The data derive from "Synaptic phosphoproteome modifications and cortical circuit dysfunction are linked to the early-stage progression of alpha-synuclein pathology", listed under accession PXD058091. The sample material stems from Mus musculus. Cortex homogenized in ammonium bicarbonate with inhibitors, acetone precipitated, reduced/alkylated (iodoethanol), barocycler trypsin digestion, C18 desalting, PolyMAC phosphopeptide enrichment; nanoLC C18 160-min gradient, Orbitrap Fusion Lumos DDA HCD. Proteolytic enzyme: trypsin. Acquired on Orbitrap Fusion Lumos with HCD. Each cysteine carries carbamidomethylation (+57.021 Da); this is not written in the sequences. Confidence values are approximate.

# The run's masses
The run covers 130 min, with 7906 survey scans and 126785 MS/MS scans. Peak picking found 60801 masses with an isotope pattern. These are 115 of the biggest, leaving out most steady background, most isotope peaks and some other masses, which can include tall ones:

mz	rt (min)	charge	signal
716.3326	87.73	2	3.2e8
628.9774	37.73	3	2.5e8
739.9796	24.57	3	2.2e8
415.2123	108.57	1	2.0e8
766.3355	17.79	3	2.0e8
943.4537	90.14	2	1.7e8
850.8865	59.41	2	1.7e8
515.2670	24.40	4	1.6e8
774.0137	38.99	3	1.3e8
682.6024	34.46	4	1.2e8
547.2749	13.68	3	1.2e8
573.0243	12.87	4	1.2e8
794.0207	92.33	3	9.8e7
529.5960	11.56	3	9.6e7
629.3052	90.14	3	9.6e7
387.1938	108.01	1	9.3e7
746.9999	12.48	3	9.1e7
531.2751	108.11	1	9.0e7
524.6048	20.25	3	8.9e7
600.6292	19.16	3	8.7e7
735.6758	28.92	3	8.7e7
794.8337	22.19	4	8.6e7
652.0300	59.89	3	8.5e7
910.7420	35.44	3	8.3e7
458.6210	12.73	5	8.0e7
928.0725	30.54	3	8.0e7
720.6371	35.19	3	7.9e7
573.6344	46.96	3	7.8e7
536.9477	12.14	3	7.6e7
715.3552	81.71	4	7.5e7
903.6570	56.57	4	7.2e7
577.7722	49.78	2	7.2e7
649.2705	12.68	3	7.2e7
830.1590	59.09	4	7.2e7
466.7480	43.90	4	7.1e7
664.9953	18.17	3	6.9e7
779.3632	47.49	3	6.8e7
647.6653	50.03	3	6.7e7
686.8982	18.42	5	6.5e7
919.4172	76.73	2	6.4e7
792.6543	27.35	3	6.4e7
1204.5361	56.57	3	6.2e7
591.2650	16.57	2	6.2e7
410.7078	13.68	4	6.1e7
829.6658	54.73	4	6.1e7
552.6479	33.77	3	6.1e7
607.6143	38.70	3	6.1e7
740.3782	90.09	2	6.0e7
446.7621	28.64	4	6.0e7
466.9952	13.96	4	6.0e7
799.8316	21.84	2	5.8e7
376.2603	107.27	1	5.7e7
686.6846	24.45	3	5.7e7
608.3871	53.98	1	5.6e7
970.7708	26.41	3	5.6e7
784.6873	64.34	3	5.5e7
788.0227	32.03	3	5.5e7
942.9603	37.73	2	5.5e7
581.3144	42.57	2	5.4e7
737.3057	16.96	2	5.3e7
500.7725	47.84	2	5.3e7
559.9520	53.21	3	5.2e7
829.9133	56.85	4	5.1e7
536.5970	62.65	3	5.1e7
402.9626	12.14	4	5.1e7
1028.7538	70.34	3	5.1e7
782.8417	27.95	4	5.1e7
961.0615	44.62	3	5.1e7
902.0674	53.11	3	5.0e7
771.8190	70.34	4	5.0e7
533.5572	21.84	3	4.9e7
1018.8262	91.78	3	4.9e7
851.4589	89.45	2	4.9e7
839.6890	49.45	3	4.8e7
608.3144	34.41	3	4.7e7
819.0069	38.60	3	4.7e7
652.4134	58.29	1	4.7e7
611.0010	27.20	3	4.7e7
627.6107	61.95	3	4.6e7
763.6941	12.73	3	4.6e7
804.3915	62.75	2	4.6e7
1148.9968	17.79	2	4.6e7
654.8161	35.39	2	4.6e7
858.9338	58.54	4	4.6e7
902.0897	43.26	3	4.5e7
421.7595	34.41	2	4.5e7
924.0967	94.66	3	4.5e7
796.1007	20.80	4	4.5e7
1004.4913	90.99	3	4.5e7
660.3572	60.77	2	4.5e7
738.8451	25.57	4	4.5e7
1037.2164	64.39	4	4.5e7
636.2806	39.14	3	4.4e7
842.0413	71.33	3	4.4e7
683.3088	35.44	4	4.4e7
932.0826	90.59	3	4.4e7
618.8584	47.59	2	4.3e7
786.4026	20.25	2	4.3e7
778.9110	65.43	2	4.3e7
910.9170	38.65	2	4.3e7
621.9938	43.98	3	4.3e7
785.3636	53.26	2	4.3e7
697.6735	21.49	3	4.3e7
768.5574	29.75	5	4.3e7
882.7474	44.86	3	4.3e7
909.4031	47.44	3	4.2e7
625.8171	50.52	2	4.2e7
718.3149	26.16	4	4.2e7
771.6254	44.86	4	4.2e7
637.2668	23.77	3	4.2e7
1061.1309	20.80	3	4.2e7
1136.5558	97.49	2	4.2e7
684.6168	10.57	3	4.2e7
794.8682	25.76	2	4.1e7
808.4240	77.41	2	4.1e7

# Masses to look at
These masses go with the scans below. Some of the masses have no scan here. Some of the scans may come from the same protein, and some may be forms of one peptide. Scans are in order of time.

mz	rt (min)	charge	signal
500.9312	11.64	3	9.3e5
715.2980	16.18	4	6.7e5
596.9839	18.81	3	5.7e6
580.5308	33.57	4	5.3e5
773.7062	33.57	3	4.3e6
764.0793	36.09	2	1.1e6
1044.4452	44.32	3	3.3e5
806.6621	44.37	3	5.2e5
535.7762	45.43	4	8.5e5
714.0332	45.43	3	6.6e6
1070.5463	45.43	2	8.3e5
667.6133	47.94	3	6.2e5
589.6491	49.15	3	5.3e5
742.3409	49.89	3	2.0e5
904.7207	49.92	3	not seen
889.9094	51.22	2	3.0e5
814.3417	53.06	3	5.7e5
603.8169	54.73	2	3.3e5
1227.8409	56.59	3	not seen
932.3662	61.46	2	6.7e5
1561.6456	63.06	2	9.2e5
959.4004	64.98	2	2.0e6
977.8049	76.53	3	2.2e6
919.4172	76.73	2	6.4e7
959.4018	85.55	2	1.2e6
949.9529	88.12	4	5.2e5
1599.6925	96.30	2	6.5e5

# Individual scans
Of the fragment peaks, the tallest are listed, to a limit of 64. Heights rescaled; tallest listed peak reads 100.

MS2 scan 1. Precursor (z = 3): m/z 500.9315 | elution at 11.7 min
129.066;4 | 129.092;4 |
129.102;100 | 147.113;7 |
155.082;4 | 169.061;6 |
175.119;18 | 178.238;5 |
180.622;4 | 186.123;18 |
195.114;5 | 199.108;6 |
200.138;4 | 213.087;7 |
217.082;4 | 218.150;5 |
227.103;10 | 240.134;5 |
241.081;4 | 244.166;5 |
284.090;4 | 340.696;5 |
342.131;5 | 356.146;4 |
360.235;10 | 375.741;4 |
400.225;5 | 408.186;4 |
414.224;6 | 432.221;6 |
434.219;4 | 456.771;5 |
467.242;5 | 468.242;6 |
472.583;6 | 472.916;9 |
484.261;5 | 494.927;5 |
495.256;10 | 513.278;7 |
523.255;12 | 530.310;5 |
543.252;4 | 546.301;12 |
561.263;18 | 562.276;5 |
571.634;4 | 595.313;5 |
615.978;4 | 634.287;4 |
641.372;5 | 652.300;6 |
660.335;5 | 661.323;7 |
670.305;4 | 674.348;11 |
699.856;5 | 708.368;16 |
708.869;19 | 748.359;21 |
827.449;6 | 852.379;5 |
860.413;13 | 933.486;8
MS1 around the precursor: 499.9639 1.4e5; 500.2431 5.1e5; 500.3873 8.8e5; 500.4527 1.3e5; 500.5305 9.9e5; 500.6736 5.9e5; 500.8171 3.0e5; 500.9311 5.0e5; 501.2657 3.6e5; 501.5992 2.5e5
Marked peaks:
175.119 → y1 +R
432.221 → y3 +QE
561.263 → y4 +E
674.348 → y5 +I
860.413 → y7 +GE
513.278 → b4
641.372 → b5 +K
827.449 → b7 +GE
414.224 → b7^2
543.252 → y4-18
340.696 → b6-18^2
494.927 → precursor-18^3
495.256 → precursor-17^3
Suggested sequence: IRNEKGEIEQER
Chance of being right: 99%
Alternatives: nothing close

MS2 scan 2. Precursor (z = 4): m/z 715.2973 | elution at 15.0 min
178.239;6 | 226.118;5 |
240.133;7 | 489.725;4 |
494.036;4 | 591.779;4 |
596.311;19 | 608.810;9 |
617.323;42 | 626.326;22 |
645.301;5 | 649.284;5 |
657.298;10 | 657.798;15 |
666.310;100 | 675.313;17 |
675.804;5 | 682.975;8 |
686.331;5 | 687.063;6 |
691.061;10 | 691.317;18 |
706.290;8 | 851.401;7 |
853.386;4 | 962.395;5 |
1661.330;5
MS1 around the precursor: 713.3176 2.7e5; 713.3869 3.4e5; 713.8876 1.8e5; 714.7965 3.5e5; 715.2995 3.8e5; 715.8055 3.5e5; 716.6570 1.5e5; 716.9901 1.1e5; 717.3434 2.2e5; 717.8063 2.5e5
Marked peaks: none made
Suggested sequence: unassigned

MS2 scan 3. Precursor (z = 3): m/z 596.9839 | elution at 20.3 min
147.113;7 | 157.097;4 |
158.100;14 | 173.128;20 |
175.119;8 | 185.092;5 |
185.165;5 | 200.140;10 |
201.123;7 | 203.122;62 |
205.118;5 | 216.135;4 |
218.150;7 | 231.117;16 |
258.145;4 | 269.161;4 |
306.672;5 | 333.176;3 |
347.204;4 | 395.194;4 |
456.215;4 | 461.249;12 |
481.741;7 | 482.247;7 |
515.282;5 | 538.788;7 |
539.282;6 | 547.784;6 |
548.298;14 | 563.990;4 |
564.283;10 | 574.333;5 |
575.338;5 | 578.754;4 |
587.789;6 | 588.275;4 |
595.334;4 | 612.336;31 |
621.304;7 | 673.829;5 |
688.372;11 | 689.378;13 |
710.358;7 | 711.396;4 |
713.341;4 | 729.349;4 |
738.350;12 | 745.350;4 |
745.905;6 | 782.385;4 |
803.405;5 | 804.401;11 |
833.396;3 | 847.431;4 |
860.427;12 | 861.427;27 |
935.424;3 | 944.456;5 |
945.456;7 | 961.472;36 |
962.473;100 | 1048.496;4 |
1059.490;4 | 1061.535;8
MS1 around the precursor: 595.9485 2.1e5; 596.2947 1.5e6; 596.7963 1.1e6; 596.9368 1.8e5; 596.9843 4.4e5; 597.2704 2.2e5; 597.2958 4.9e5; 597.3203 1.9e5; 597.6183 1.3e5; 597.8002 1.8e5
Marked peaks:
175.119 → y1 +R
347.204 → y3 +TA
461.249 → y4 +N
574.333 → y5 +I
688.372 → y6 +N
803.405 → y7 +D
860.427 → y8 +G
961.472 → y9 +T
944.456 → y9-17
587.789 → y11-17^2
711.396 → b7-18
Suggested sequence: AGITVRMVTGDNINTAR
Chance of being right: 99%
Alternatives: nothing close

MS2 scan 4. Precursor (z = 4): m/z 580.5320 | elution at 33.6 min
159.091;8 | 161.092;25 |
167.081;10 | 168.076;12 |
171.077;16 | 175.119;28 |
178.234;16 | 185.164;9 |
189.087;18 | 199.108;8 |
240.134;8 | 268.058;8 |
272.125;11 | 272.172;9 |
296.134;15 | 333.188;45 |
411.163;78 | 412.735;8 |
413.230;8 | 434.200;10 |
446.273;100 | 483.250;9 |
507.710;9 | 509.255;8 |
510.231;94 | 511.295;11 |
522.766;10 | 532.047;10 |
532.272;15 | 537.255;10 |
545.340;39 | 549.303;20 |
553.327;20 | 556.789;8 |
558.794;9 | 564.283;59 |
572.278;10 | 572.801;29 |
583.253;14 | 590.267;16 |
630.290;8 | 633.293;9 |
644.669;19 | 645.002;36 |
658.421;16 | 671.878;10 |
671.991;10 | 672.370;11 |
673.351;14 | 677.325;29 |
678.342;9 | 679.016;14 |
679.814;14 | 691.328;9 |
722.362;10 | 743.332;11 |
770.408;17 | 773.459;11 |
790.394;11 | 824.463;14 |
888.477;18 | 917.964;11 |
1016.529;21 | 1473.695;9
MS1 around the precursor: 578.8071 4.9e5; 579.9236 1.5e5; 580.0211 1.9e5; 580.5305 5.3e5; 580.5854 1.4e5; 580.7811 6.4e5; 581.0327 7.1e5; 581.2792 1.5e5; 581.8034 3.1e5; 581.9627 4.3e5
Marked peaks:
175.119 → y1 +R
333.188 → y3 +SA
446.273 → y4 +I
545.340 → y5 +V
658.421 → y6 +L
773.459 → y7 +D
888.477 → y8 +D
1016.529 → y9 +Q
671.878 → y12^2 +PTK
677.325 → y19^3
189.087 → b2 +TS
770.408 → y15-98^2
917.964 → y18-98^2
171.077 → b2-18
272.125 → b3-18
161.092 → a2
296.134 → internal-TGH
Suggested sequence: TSTPTGHGAS[+79.9663]PTKQDDLVISAR
Chance of being right: 95%
Alternatives: nothing close

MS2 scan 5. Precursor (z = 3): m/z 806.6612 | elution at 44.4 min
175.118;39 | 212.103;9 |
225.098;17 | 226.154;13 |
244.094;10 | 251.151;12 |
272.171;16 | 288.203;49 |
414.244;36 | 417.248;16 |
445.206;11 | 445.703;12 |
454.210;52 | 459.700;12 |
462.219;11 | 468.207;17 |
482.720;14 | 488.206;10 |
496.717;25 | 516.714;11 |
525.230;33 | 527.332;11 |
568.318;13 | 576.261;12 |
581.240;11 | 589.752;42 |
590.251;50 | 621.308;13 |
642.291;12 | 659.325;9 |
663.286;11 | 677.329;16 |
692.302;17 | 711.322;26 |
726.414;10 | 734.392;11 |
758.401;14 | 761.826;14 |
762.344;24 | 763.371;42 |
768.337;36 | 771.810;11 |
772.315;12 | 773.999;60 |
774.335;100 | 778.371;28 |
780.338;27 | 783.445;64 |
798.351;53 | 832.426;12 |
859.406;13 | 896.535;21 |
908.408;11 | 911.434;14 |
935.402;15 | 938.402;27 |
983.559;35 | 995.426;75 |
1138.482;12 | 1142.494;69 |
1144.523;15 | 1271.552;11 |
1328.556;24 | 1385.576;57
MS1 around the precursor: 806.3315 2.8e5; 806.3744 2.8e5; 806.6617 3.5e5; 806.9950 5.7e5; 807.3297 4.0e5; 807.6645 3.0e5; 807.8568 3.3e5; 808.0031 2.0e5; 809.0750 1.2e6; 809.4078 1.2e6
Marked peaks:
175.118 → y1 +R
288.203 → y2 +L
417.248 → y3 +E
677.329 → y5 +ME
778.371 → y6 +T
938.402 → y7 +C
995.426 → y8 +G
1142.494 → y9 +F
1271.552 → y10 +E
1328.556 → y11 +G
1385.576 → y12 +G
761.826 → y13^2 +H
642.291 → b5
659.325 → y5-18
225.098 → b2-18
711.322 → b6-98
798.351 → b7-98
935.402 → b8-98
468.207 → b8-98^2
496.717 → b9-98^2
525.230 → b10-98^2
589.752 → b11-98^2
663.286 → b12-98^2
771.810 → b14-98^2
773.999 → precursor-98^3
244.094 → internal-NE
590.251 → b11-98^2+i
772.315 → b14-98^2+i
774.335 → precursor-98^3+i
Suggested sequence: NQRNES[+79.9663]SHGGEFGCTMEELR
Chance of being right: 80%
Alternatives: NQRNESS[+79.9663]HGGEFGCTMEELR (20%)
Localization is not certain.

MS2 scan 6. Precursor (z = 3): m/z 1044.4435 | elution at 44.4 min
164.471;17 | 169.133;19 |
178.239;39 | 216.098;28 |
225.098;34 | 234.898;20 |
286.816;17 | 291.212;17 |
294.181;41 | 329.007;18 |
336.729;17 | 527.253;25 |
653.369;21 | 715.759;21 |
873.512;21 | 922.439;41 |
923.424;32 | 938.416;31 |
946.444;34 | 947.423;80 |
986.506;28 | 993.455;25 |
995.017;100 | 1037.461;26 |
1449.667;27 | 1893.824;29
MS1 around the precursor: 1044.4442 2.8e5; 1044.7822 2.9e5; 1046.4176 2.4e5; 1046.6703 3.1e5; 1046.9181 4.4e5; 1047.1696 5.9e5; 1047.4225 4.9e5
Marked peaks:
294.181 → y2 +FK
922.439 → y8
1037.461 → y9 +D
1893.824 → y18
947.423 → y18^2
216.098 → b2 +NT
938.416 → y18-18^2
Suggested sequence: NTADS[+79.9663]PTGEAAAAPGPSSSACLDAGRNDDFK isolated at M+1
Chance of being right: 55%
Alternatives: nothing close

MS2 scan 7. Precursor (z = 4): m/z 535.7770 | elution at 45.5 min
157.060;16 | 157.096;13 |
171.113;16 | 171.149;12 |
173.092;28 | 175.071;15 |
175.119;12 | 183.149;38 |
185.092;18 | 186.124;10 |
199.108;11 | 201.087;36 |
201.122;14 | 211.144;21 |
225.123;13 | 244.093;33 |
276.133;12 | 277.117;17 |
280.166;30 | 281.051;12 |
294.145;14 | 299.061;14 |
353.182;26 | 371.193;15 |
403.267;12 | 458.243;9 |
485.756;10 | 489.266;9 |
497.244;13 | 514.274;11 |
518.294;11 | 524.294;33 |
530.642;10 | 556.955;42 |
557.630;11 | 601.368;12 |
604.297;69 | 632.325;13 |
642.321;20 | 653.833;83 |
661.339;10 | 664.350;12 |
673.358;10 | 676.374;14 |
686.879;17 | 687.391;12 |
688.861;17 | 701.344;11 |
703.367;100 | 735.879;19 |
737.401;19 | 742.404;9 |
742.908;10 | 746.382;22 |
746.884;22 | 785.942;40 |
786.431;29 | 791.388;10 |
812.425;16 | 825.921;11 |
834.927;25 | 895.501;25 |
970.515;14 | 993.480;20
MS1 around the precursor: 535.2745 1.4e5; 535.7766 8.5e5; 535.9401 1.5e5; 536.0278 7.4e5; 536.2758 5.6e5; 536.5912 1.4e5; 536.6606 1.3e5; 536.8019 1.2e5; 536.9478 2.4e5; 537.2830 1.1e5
Marked peaks:
403.267 → y4
601.368 → y6 +PT
993.480 → y9 +PQS[+79.9663]
497.244 → y9^2
735.879 → y13^2
834.927 → y15^2 +PT
556.955 → y15^3
175.071 → b2 +SS
895.501 → y9-98
785.942 → y15-98^2
825.921 → y15-18^2
157.060 → b2-18
244.093 → b3-18
Suggested sequence: SSSPLPTVQLHPQS[+79.9663]PTAGKK
Chance of being right: 90%
Alternatives: nothing close

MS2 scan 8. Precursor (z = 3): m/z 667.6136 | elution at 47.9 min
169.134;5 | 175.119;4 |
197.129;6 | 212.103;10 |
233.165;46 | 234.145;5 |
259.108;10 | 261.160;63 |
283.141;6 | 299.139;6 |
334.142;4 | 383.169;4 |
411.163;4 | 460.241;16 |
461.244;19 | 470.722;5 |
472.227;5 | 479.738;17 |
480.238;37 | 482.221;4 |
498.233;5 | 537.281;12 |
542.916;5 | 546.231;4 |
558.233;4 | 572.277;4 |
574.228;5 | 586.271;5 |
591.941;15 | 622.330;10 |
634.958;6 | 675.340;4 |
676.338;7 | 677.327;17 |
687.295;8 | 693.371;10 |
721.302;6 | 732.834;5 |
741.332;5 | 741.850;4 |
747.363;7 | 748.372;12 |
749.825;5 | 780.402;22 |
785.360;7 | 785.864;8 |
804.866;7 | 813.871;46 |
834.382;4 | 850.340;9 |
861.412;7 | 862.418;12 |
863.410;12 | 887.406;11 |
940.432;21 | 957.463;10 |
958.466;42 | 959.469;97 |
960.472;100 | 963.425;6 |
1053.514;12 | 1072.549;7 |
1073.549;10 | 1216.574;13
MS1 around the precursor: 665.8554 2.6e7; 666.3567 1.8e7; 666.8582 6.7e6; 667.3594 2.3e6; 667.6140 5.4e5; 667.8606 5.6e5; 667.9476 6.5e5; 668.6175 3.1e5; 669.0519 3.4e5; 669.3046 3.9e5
Marked peaks:
334.142 → b3 +[+42.0106]-SFG
850.340 → b7
963.425 → b8 +L
482.221 → b8^2
622.330 → y5-98
693.371 → y6-98
780.402 → y7-98
940.432 → y8-98
470.722 → y8-98^2
1053.514 → y9-98
1216.574 → y10-98
677.327 → y11-98^2
741.850 → y12-98^2
785.360 → y13-98^2
813.871 → y14-98^2
887.406 → y15-98^2
259.108 → b2-18
634.958 → precursor-98^3
411.163 → internal-GSEH
785.864 → y13-98^2+i
Suggested sequence: [+42.0106]-SFGSEHYLCSASS[+79.9663]YRK
Chance of being right: 55%
Alternatives: [+42.0106]-SFGSEHYLCSAS[+79.9663]SYRK (40%)
Localization is not certain.

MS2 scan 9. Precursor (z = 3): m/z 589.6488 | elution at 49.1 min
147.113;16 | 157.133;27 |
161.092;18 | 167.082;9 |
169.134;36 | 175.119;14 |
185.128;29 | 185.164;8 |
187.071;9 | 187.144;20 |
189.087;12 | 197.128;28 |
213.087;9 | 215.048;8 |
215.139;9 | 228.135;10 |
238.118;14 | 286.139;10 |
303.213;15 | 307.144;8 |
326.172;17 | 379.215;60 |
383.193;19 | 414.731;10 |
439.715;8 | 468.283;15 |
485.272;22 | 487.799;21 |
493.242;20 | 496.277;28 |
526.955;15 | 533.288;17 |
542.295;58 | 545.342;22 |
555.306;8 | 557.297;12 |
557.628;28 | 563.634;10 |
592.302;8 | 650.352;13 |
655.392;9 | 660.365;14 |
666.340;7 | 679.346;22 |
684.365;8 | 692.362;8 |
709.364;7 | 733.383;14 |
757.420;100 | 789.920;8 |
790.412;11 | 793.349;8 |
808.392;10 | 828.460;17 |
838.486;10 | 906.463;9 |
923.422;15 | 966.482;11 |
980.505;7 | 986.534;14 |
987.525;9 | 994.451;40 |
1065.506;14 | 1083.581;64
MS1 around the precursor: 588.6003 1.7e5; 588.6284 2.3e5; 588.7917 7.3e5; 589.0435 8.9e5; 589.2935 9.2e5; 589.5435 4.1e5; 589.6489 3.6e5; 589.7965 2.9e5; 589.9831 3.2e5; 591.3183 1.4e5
Marked peaks:
175.119 → y1 +R
303.213 → y2 +K
545.342 → y4 +LE
660.365 → y5 +D
757.420 → y6 +P
379.215 → y6^2
828.460 → y7 +A
414.731 → y7^2
986.534 → y9 +GT
1083.581 → y10 +P
542.295 → y10^2
789.920 → y15^2
526.955 → y15^3
189.087 → b2 +TS
286.139 → b3 +P
684.365 → b7
533.288 → y10-18^2
666.340 → b7-18
161.092 → a2
169.134 → internal-PV-28
187.071 → internal-EG
197.128 → internal-PV
213.087 → internal-PD
326.172 → internal-PVE
383.193 → internal-PVEG
496.277 → internal-PVEGL
Suggested sequence: TSPVEGLPGTAPDLEKR
Chance of being right: 99%
Alternatives: nothing close

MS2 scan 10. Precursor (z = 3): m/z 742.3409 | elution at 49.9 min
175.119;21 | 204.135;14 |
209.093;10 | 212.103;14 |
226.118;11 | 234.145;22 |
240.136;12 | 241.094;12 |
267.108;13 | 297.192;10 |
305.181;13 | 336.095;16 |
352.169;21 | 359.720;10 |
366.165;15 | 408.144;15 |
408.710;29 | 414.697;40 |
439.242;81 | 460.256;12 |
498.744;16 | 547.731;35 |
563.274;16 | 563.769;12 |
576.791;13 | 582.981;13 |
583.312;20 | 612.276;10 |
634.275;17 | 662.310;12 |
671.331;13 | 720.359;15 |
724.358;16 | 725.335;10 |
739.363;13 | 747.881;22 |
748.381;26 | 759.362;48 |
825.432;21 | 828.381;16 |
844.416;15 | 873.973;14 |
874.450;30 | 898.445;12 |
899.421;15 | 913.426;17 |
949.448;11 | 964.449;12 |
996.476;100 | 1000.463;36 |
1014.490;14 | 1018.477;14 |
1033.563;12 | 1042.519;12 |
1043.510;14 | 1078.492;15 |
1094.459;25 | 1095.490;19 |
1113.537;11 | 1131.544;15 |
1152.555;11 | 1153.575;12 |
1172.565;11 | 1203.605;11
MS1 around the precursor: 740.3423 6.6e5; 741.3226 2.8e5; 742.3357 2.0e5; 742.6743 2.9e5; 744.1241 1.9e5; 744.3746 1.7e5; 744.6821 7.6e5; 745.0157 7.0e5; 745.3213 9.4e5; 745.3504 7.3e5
Marked peaks:
175.119 → y1 +R
460.256 → y4 +EVG
662.310 → y6 +SD
759.362 → y7 +P
1094.459 → y10 +PAS[+79.9663]
547.731 → y10^2
634.275 → b5
366.165 → b6^2 +P
844.416 → b7 +I
1018.477 → b9 +SS
1131.544 → b10 +L
828.381 → y8-98
414.697 → y8-98^2
899.421 → y9-98
996.476 → y10-98
498.744 → y10-98^2
439.242 → b4-98
913.426 → b8-18
1000.463 → b9-18
1033.563 → b10-98
1113.537 → b10-18
336.095 → internal-PAS[+79.9663]
Suggested sequence: RAQT[+79.9663]PPISSLPAS[+79.9663]PSDEVGR
Chance of being right: 99%
Alternatives: nothing close

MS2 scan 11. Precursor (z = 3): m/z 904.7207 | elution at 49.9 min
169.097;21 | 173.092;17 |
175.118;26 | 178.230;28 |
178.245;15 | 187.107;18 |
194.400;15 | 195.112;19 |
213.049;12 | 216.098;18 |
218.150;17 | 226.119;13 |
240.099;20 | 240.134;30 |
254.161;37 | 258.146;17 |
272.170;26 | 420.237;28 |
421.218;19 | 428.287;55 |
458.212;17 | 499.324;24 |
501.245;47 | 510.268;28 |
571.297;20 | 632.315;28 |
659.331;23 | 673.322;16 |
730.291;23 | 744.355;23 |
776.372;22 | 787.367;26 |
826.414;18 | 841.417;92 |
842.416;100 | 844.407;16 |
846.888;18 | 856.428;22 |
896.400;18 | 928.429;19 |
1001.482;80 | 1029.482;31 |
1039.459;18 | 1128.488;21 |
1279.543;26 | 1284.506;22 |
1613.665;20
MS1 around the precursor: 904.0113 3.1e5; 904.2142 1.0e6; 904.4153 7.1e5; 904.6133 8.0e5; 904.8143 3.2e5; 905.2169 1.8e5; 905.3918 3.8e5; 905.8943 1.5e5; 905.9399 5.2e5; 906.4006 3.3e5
Marked peaks:
175.118 → y1 +R
510.268 → y4 +SFT
776.372 → y6 +EH
1001.482 → y8 +PQ
501.245 → y8^2
458.212 → b3 +DRW
571.297 → b4 +I
787.367 → b6 +TD
1029.482 → b8 +NQ
1613.665 → b14-98
Suggested sequence: DRWITDNQDS[+79.9663]ADVDPQEHSFTR
Chance of being right: 90%
Alternatives: nothing close

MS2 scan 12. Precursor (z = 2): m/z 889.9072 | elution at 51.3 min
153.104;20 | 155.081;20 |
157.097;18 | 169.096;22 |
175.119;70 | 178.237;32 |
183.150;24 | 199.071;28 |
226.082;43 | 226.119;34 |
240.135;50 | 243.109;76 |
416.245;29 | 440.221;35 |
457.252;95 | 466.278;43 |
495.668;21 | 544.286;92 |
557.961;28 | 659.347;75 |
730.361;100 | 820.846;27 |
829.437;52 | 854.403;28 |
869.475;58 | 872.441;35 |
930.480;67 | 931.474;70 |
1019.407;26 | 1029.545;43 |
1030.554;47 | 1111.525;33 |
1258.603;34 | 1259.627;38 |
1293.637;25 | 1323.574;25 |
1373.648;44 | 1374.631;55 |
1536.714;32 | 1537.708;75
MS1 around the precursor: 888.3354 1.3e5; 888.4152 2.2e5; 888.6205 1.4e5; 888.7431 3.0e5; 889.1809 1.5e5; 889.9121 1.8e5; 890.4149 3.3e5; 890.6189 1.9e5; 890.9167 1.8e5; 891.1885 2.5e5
Marked peaks:
175.119 → y1 +R
457.252 → y4 +PQG
544.286 → y5 +S
730.361 → y6 +W
829.437 → y7 +V
930.480 → y8 +T
1029.545 → y9 +V
1258.603 → y11 +ND
1373.648 → y12 +D
1536.714 → y13 +Y
243.109 → b2 +NQ
440.221 → y4-17
226.082 → b2-17
226.119 → internal-PQ
1030.554 → y9+i
Suggested sequence: NQYDNDVTVWSPQGR
Chance of being right: 99%
Alternatives: nothing close

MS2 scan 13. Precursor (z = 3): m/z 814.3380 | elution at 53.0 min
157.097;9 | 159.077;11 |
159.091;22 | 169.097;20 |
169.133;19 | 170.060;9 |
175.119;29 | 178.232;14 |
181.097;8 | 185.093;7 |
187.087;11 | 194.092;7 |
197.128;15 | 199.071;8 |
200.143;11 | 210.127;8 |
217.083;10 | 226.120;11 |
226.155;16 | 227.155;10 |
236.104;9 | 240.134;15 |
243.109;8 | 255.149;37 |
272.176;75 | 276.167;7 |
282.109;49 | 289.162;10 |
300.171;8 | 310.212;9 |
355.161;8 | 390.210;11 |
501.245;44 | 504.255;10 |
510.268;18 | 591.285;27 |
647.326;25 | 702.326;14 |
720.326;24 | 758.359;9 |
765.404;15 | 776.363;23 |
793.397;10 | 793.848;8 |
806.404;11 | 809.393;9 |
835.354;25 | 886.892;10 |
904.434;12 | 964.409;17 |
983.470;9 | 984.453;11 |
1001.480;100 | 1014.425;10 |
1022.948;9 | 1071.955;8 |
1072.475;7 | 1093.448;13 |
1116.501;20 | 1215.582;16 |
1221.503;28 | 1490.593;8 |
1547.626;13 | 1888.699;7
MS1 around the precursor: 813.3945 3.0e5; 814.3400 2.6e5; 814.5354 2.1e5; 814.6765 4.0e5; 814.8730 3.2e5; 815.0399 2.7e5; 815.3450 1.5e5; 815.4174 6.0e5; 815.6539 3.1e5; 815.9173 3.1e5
Relative to scan 11, this peptide measures about 271.15 Da lighter. Recurring here: that scan's y1, y4, y6, y8 and y8^2.
Marked peaks:
175.119 → y1 +R
276.167 → y2 +T
510.268 → y4 +SF
647.326 → y5 +H
776.363 → y6 +E
904.434 → y7 +Q
1001.480 → y8 +P
501.245 → y8^2
1116.501 → y9 +D
1215.582 → y10 +V
300.171 → b2 +WI
758.359 → y6-18
983.470 → y8-18
984.453 → y8-17
793.848 → y14-17^2
272.176 → a2
159.077 → internal-SA
226.120 → internal-PQ
243.109 → internal-NQ
355.161 → internal-PQE
159.091 → imm. W
Suggested sequence: WIT[+79.9663]DNQDSADVDPQEHSFTR
Chance of being right: 75%
Alternatives: WITDNQDS[+79.9663]ADVDPQEHSFTR (20%)
Localization is not certain.

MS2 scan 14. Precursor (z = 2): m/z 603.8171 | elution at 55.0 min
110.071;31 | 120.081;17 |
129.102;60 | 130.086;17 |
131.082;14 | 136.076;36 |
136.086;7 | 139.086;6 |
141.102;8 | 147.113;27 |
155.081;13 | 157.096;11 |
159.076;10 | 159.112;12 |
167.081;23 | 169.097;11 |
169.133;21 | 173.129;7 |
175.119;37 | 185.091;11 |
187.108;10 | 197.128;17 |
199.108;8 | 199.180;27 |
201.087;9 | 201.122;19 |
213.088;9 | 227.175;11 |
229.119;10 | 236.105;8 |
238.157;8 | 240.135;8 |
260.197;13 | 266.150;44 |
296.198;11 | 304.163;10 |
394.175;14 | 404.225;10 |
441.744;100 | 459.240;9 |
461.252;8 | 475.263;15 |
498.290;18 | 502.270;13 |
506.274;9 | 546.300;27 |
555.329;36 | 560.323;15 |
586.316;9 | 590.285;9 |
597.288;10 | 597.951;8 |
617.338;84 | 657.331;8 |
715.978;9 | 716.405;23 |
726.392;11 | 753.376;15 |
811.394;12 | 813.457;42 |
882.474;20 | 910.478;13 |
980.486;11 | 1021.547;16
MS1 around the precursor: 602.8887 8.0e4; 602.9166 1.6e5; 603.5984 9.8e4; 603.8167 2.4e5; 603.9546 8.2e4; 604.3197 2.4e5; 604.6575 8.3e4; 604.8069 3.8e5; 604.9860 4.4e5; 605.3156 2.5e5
Marked peaks:
175.119 → y1 +R
404.225 → y4 +SAA
475.263 → y5 +A
546.300 → y6 +A
617.338 → y7 +A
716.405 → y8 +V
813.457 → y9 +P
227.175 → b2 +LL
394.175 → b3 +S[+79.9663]
882.474 → y10-98
441.744 → y10-98^2
498.290 → y11-98^2
296.198 → b3-98
199.180 → a2
Suggested sequence: LLS[+79.9663]PVAAASAAR
Chance of being right: 99%
Alternatives: nothing close

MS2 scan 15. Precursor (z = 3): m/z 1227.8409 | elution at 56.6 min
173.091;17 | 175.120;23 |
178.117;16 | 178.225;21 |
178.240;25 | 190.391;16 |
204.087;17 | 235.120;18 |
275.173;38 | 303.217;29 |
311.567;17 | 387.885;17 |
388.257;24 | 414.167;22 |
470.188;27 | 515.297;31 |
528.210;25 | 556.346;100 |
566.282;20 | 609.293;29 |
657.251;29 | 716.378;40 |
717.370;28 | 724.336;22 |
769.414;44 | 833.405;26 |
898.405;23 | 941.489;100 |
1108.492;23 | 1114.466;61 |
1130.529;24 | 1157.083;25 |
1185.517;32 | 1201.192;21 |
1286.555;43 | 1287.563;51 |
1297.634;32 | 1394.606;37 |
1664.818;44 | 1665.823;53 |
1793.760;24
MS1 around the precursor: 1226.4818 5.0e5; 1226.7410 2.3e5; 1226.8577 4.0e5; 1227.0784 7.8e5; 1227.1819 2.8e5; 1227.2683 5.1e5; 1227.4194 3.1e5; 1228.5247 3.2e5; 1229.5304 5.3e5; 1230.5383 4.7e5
Marked peaks:
175.120 → y1 +R
609.293 → y5
724.336 → y6 +D
898.405 → y8 +SS
1114.466 → y10 +SE
1185.517 → y11 +A
1286.555 → y12 +T
173.091 → b2 +TA
1394.606 → b13
1287.563 → y12+i
Suggested sequence: TAAKS[+79.9663]PDLSNQNSDQANEEWETASESSDFASER
Chance of being right: 75%
Alternatives: TAAKSPDLS[+79.9663]NQNSDQANEEWETASESSDFASER (5%)
Localization is not certain.

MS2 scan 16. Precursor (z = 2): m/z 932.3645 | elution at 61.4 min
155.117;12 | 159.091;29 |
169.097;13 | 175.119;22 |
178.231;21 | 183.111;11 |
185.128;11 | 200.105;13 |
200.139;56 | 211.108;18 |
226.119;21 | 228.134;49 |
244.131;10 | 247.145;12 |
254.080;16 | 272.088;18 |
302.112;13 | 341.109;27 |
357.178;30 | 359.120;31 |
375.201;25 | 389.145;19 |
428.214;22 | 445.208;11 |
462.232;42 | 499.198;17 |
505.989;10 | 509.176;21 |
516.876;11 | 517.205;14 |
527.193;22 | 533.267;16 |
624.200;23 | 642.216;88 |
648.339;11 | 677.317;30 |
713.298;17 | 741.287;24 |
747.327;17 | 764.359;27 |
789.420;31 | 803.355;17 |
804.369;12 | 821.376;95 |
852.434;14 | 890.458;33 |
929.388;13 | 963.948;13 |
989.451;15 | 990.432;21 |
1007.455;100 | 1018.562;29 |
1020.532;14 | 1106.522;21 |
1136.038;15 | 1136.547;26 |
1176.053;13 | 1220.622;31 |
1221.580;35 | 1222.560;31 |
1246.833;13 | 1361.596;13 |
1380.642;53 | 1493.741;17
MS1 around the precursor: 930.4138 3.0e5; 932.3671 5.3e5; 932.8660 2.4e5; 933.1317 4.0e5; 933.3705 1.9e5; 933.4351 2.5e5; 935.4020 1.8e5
Marked peaks:
375.201 → y3 +NNK
462.232 → y4 +S
533.267 → y5 +A
677.317 → y7 +GS
764.359 → y8 +S
821.376 → y9 +G
1007.455 → y10 +W
1106.522 → y11 +V
244.131 → y2-17
445.208 → y4-17
747.327 → y8-17
803.355 → y9-18
989.451 → y10-18
990.432 → y10-17
272.088 → b3-18
359.120 → b4-98
159.091 → imm. W
Suggested sequence: SSDS[+79.9663]WDVWGSGSASNNK
Chance of being right: 50%
Alternatives: S[+79.9663]SDSWDVWGSGSASNNK (25%); SS[+79.9663]DSWDVWGSGSASNNK (20%)
Localization is not certain.
Likely interfering peptide: NLEAVETLGSTSTICSDKTGTLTQNR, 3+, precursor 932.80. Ions: y1 175.119, b2 228.134, b3 357.178, b4 428.214, y7 789.420, y9 1018.562, y11 1220.622, y13 1493.741

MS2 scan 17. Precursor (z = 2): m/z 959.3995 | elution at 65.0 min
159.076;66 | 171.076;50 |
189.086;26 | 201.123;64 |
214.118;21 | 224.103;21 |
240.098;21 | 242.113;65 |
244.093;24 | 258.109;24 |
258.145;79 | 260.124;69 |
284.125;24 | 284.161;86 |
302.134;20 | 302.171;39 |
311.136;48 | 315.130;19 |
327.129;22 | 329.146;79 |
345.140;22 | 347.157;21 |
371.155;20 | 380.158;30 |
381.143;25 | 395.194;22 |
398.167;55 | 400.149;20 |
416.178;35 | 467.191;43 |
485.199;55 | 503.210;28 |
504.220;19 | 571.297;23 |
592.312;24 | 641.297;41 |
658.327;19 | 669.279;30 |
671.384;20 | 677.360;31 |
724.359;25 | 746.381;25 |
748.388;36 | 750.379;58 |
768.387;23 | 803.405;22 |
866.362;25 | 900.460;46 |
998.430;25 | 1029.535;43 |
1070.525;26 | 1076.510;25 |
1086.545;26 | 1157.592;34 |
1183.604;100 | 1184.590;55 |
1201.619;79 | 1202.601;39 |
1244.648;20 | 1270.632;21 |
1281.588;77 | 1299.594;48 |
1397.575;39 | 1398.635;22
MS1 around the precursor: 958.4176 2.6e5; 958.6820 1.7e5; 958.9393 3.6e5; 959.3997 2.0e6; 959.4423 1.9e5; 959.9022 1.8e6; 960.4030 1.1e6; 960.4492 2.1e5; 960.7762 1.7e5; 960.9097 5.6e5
Marked peaks:
400.149 → y3 +TS[+79.9663]L
866.362 → y7
1076.510 → y9 +PI
1397.575 → y12 +PGS[+79.9663]
159.076 → b2 +SA
260.124 → b3 +T
347.157 → b4 +S
201.123 → y2-98
302.171 → y3-98
768.387 → y7-98
1299.594 → y12-98
242.113 → b3-18
329.146 → b4-18
416.178 → b5-18
503.210 → b6-18
669.279 → internal-PGS[+79.9663]PIH
677.360 → internal-PIHSLE
Suggested sequence: SATSSSPGS[+79.9663]PIHSLETS[+79.9663]L
Chance of being right: 40%
Alternatives: SATSSSPGS[+79.9663]PLHSLETS[+79.9663]L (40%); SATSSSPGS[+79.9663]PIHSLET[+79.9663]SL (5%)

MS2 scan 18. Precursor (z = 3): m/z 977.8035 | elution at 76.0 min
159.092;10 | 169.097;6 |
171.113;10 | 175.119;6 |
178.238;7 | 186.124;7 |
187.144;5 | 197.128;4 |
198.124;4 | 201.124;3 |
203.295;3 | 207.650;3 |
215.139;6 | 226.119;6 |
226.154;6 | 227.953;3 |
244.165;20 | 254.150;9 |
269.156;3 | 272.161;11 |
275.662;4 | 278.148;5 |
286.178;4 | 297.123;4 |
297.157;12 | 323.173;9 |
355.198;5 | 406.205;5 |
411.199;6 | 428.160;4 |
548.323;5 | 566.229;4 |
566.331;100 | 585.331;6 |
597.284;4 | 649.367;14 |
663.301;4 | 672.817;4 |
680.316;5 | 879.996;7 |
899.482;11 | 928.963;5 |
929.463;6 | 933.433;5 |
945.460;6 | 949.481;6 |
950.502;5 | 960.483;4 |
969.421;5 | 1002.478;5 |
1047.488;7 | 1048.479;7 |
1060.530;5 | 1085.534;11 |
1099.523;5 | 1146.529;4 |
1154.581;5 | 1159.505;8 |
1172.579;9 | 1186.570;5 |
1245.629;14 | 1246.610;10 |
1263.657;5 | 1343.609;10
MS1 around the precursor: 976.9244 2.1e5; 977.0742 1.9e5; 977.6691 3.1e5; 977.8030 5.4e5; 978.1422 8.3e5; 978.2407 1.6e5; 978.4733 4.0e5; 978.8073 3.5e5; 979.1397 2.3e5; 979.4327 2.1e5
Marked peaks:
244.165 → y2 +PK
566.331 → y5 +PPQ
933.433 → y7 +WT[+79.9663]
1343.609 → y11
171.113 → b2 +VA
272.161 → b3 +T
585.331 → b6 +LAE
899.482 → b9 +GKE
226.154 → y2-18
355.198 → y3-17
649.367 → y6-98
949.481 → y8-98
1245.629 → y11-98
663.301 → y11-18^2
254.150 → b3-18
1154.581 → b11-18
169.097 → internal-PA
186.124 → internal-GK
187.144 → internal-TL-28
197.128 → internal-TL-18
198.124 → internal-PQ-28
201.124 → internal-SL
215.139 → internal-TL
226.119 → internal-PQ
286.178 → internal-ATL
297.157 → internal-PAQ
323.173 → internal-PPQ
411.199 → internal-PAQN
159.092 → imm. W
Suggested sequence: VATLAEGKEWSLESSPAQNWT[+79.9663]PPQPK
Chance of being right: 90%
Alternatives: nothing close

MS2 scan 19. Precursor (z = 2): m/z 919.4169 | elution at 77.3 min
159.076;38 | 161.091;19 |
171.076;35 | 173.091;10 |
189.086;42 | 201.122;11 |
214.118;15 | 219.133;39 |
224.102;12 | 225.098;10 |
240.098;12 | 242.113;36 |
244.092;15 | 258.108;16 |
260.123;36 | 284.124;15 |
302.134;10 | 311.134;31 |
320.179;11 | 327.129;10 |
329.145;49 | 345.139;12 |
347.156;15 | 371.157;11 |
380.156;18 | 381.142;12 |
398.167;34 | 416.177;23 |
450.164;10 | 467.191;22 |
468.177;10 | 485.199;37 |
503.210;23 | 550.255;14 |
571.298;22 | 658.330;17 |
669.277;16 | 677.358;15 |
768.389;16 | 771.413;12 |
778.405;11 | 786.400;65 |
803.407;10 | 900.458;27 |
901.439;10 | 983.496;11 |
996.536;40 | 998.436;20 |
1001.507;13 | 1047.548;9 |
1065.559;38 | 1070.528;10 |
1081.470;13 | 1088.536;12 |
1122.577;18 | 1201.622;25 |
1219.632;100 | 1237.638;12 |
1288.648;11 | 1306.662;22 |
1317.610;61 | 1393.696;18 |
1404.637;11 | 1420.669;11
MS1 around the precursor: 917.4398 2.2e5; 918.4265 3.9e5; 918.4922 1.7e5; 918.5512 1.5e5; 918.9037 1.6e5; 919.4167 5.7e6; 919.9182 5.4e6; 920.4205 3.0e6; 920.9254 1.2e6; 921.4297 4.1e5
Marked peaks:
219.133 → y2 +SL
320.179 → y3 +T
786.400 → y7
996.536 → y9 +PI
1317.610 → y12 +PGS[+79.9663]
1404.637 → y13 +S
159.076 → b2 +SA
260.123 → b3 +T
347.156 → b4 +S
201.122 → y2-18
768.389 → y7-18
1065.559 → y10-98
1122.577 → y11-98
1219.632 → y12-98
1306.662 → y13-98
1393.696 → y14-98
242.113 → b3-18
329.145 → b4-18
416.177 → b5-18
503.210 → b6-18
1420.669 → b15-98
161.091 → internal-TS-28
171.076 → internal-TS-18
173.091 → internal-AT
189.086 → internal-TS
225.098 → internal-HS
669.277 → internal-PGS[+79.9663]PIH
677.358 → internal-PIHSLE
Suggested sequence: SATSSSPGS[+79.9663]PIHSLETSL
Chance of being right: 50%
Alternatives: SATSSSPGS[+79.9663]PLHSLETSL (50%)
Leucine and isoleucine cannot be told apart here.

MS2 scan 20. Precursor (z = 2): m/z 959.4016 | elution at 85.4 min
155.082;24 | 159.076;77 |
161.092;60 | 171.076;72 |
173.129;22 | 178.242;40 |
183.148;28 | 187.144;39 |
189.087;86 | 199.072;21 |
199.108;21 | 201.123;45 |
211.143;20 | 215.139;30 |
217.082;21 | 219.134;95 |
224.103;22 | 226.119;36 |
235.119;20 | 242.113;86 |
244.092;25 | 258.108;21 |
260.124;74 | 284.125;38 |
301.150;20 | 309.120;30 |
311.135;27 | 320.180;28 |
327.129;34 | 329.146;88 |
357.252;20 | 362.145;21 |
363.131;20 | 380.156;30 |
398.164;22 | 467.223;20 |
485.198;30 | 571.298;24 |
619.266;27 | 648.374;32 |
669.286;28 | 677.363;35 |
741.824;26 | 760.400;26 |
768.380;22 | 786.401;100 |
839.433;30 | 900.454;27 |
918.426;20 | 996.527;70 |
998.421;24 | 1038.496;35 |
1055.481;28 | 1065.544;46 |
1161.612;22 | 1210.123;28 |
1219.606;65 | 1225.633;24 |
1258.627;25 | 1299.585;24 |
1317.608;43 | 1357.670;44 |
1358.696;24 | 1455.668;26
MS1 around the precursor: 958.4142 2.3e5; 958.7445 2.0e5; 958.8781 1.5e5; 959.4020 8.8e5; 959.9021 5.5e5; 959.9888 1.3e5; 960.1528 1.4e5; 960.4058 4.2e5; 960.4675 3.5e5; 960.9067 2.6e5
Marked peaks:
219.134 → y2 +SL
320.180 → y3 +T
786.401 → y7
996.527 → y9 +PI
1317.608 → y12 +PGS[+79.9663]
159.076 → b2 +SA
260.124 → b3 +T
201.123 → y2-18
768.380 → y7-18
1299.585 → y12-18
242.113 → b3-18
329.146 → b4-18
467.223 → internal-HSLE
677.363 → internal-PIHSLE
Suggested sequence: SATSSS[+79.9663]PGS[+79.9663]PIHSLETSL
Chance of being right: 25%
Alternatives: SATS[+79.9663]SSPGS[+79.9663]PIHSLETSL (25%); SATS[+79.9663]SSPGS[+79.9663]PLHSLETSL (25%); SATSS[+79.9663]SPGS[+79.9663]PIHSLETSL (5%)

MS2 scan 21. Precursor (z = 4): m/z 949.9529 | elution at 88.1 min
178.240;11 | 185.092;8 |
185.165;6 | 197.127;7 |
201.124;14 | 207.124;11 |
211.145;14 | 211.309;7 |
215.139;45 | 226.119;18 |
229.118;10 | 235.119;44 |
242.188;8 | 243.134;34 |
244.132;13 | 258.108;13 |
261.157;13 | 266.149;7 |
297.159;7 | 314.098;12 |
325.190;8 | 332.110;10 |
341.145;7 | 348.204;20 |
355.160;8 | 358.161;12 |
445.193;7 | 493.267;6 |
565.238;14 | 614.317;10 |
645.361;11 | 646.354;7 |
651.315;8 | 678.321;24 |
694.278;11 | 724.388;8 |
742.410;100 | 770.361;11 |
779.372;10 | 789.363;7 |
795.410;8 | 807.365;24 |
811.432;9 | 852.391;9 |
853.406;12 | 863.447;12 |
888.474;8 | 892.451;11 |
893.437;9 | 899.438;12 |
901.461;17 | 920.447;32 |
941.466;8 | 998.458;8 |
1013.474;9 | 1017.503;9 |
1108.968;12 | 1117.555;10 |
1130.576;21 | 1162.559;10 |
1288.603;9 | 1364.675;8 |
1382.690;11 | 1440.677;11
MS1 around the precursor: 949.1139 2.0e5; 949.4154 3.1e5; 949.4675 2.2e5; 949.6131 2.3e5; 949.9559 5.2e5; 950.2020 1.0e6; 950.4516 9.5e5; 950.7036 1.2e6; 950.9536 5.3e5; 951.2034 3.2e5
Marked peaks:
261.157 → y2 +NK
645.361 → y6
742.410 → y7 +P
243.134 → b2 +IE
358.161 → b3 +D
445.193 → b4 +S
807.365 → b7 +QPH
920.447 → b8 +I
1017.503 → b9 +P
1130.576 → b10 +L
244.132 → y2-17
811.432 → y8-98
789.363 → b7-18
779.372 → b14-17^2
893.437 → b16-17^2
215.139 → a2
892.451 → a8
185.092 → internal-PS
201.124 → internal-SL
207.124 → internal-PH-28
211.145 → internal-IP
226.119 → internal-QP
229.118 → internal-ID
235.119 → internal-PH
242.188 → internal-LK
258.108 → internal-DAA
314.098 → internal-EDS-18
332.110 → internal-EDS
348.204 → internal-PHI
Suggested sequence: IEDSQPHIPLIDDTDLEEDAALKQNSS[+79.9663]PPSSLNK
Chance of being right: 80%
Alternatives: IEDSQPHIPLIDDTDLEEDAALKQNS[+79.9663]SPPSSLNK (5%)
Localization is not certain.

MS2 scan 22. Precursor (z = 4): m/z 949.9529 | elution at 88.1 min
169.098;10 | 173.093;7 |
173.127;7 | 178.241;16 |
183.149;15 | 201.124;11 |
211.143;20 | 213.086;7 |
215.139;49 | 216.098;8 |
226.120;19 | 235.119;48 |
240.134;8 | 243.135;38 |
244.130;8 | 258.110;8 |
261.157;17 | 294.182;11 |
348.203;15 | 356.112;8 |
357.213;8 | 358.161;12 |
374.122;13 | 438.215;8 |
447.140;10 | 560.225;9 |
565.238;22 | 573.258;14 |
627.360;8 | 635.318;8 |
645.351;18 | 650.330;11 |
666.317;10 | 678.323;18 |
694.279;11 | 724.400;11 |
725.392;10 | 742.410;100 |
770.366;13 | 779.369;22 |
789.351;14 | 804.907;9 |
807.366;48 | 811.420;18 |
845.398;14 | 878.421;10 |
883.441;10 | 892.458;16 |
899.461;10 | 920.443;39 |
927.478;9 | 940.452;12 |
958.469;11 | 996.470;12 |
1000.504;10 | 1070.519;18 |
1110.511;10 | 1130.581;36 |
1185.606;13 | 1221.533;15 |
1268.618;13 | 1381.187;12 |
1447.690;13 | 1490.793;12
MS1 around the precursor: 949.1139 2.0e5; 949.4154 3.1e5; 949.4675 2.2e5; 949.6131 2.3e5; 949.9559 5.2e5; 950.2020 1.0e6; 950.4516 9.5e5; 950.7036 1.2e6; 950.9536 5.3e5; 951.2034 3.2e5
Marked peaks:
261.157 → y2 +NK
645.351 → y6
742.410 → y7 +P
243.135 → b2 +IE
358.161 → b3 +D
573.258 → b5 +SQ
807.366 → b7 +PH
920.443 → b8 +I
1130.581 → b10 +PL
845.398 → b15^2
244.130 → y2-17
357.213 → y3-17
724.400 → y7-18
725.392 → y7-17
811.420 → y8-98
1221.533 → y11-17
789.351 → b7-18
779.369 → b14-17^2
215.139 → a2
892.458 → a8
173.127 → internal-SL-28
183.149 → internal-IP-28
201.124 → internal-SL
211.143 → internal-IP
216.098 → internal-SQ
226.120 → internal-QP
235.119 → internal-PH
258.110 → internal-DAA
348.203 → internal-PHI
356.112 → internal-EED-18
374.122 → internal-EED
Suggested sequence: IEDSQPHIPLIDDTDLEEDAALKQNSS[+79.9663]PPSSLNK
Chance of being right: 85%
Alternatives: IEDSQPHIPLIDDTDLEEDAALKQNS[+79.9663]SPPSSLNK (5%)
Localization is not certain.

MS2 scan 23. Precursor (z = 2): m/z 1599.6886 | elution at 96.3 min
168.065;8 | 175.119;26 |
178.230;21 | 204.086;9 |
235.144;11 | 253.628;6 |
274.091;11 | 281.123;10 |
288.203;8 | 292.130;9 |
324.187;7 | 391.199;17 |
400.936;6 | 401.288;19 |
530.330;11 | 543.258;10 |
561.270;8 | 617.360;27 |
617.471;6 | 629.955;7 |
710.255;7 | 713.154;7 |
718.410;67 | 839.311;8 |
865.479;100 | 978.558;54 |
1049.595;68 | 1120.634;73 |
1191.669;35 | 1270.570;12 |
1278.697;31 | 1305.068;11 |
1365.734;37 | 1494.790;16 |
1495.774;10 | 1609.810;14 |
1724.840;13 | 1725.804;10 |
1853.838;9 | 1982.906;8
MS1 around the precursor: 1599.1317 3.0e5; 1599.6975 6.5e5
Marked peaks:
175.119 → y1 +R
288.203 → y2 +L
401.288 → y3 +L
530.330 → y4 +E
617.360 → y5 +S
718.410 → y6 +T
865.479 → y7 +F
978.558 → y8 +L
1049.595 → y9 +A
1120.634 → y10 +A
1191.669 → y11 +A
1278.697 → y12 +S
1365.734 → y13 +S
1494.790 → y14 +E
1609.810 → y15 +D
1724.840 → y16 +D
1982.906 → y18 +EE
1270.570 → y23^2
391.199 → b3 +VYQ
1305.068 → y24-98^2
561.270 → b5-98
235.144 → a2
292.130 → internal-YQ
Suggested sequence: VYQTS[+79.9663]PTDEDEEDDESSAAALFTSELLR
Chance of being right: 90%
Alternatives: VYQT[+79.9663]SPTDEDEEDDESSAAALFTSELLR (5%)
Localization is not certain.

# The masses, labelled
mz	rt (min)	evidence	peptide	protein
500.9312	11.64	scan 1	IRNEKGEIEQER	Atp2b2 (or a close relative)
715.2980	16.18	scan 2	unknown	-
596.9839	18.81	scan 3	AGITVRMVTGDNINTAR	Atp2b2 (or a close relative)
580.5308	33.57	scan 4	TSTPTGHGAS[+79.9663]PTKQDDLVISAR	Dagla
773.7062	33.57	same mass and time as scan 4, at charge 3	TSTPTGHGAS[+79.9663]PTKQDDLVISAR	Dagla
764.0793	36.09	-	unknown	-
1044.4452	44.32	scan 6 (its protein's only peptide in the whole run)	NTADS[+79.9663]PTGEAAAAPGPSSSACLDAGRNDDFK isolated at M+1 (uncertain)	Nhsl2, if the peptide is right (rests on one peptide)
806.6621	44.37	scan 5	NQRNES[+79.9663]SHGGEFGCTMEELR (site uncertain)	Atp2b2
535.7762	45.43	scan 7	SSSPLPTVQLHPQS[+79.9663]PTAGKK	Pcdh7
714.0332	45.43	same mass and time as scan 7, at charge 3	SSSPLPTVQLHPQS[+79.9663]PTAGKK	Pcdh7
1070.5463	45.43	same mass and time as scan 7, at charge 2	SSSPLPTVQLHPQS[+79.9663]PTAGKK	Pcdh7
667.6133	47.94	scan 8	[+42.0106]-SFGSEHYLCSASS[+79.9663]YRK (site uncertain)	Ina
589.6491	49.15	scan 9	TSPVEGLPGTAPDLEKR	Atp2b2
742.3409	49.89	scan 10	RAQT[+79.9663]PPISSLPAS[+79.9663]PSDEVGR	Herc1
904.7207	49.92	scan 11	DRWITDNQDS[+79.9663]ADVDPQEHSFTR	Herc1
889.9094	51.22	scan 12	NQYDNDVTVWSPQGR	Psma1
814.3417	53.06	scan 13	WIT[+79.9663]DNQDSADVDPQEHSFTR (site uncertain)	Herc1
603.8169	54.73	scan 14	LLS[+79.9663]PVAAASAAR	Dagla
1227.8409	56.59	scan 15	TAAKS[+79.9663]PDLSNQNSDQANEEWETASESSDFASER (uncertain)	Prrc2a, if the peptide is right
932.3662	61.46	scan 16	SSDS[+79.9663]WDVWGSGSASNNK (site uncertain)	Arfgap1
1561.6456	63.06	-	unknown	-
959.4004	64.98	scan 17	SATSSSPGS[+79.9663]PIHSLETS[+79.9663]L (site uncertain)	Atp2b2 (or a close relative)
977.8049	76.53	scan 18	VATLAEGKEWSLESSPAQNWT[+79.9663]PPQPK	Arfgap1
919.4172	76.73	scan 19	SATSSSPGS[+79.9663]PIHSLETSL (I or L uncertain)	Atp2b2 (or a close relative)
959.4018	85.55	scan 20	SATSSS[+79.9663]PGS[+79.9663]PIHSLETSL (site uncertain)	Atp2b2 (or a close relative)
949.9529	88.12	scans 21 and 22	IEDSQPHIPLIDDTDLEEDAALKQNSS[+79.9663]PPSSLNK (site uncertain)	Atp2b2
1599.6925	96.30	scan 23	VYQTS[+79.9663]PTDEDEEDDESSAAALFTSELLR (site uncertain)	Tnik

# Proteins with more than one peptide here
- Scans 1, 3, 5, 9, 17, 19, 20, 21 and 22: 6 peptides of Plasma membrane calcium-transporting ATPase 2 (Atp2b2, Q9R0K7). These scans cover residues 13-32, 62-78, 678-694, 721-732, 1130-1163 and 1181-1198 of its 1198 residues. 3 of the peptides could also come from a close relative.
- Scans 4 and 14: 2 peptides of Diacylglycerol lipase-alpha (Dagla, Q6WQJ1). These scans cover residues 742-753 and 1023-1044 of its 1044 residues.
- Scans 10, 11 and 13: 3 peptides of HECT-type E3 ubiquitin transferase (Herc1, E9PZP8). These scans cover residues 1324-1345 and 2696-2715 of its 4859 residues.
- Scans 16 and 18: 2 peptides of ADP-ribosylation factor GTPase-activating protein 1 (Arfgap1, Q9EPJ9). These scans cover residues 115-140 and 359-375 of its 414 residues.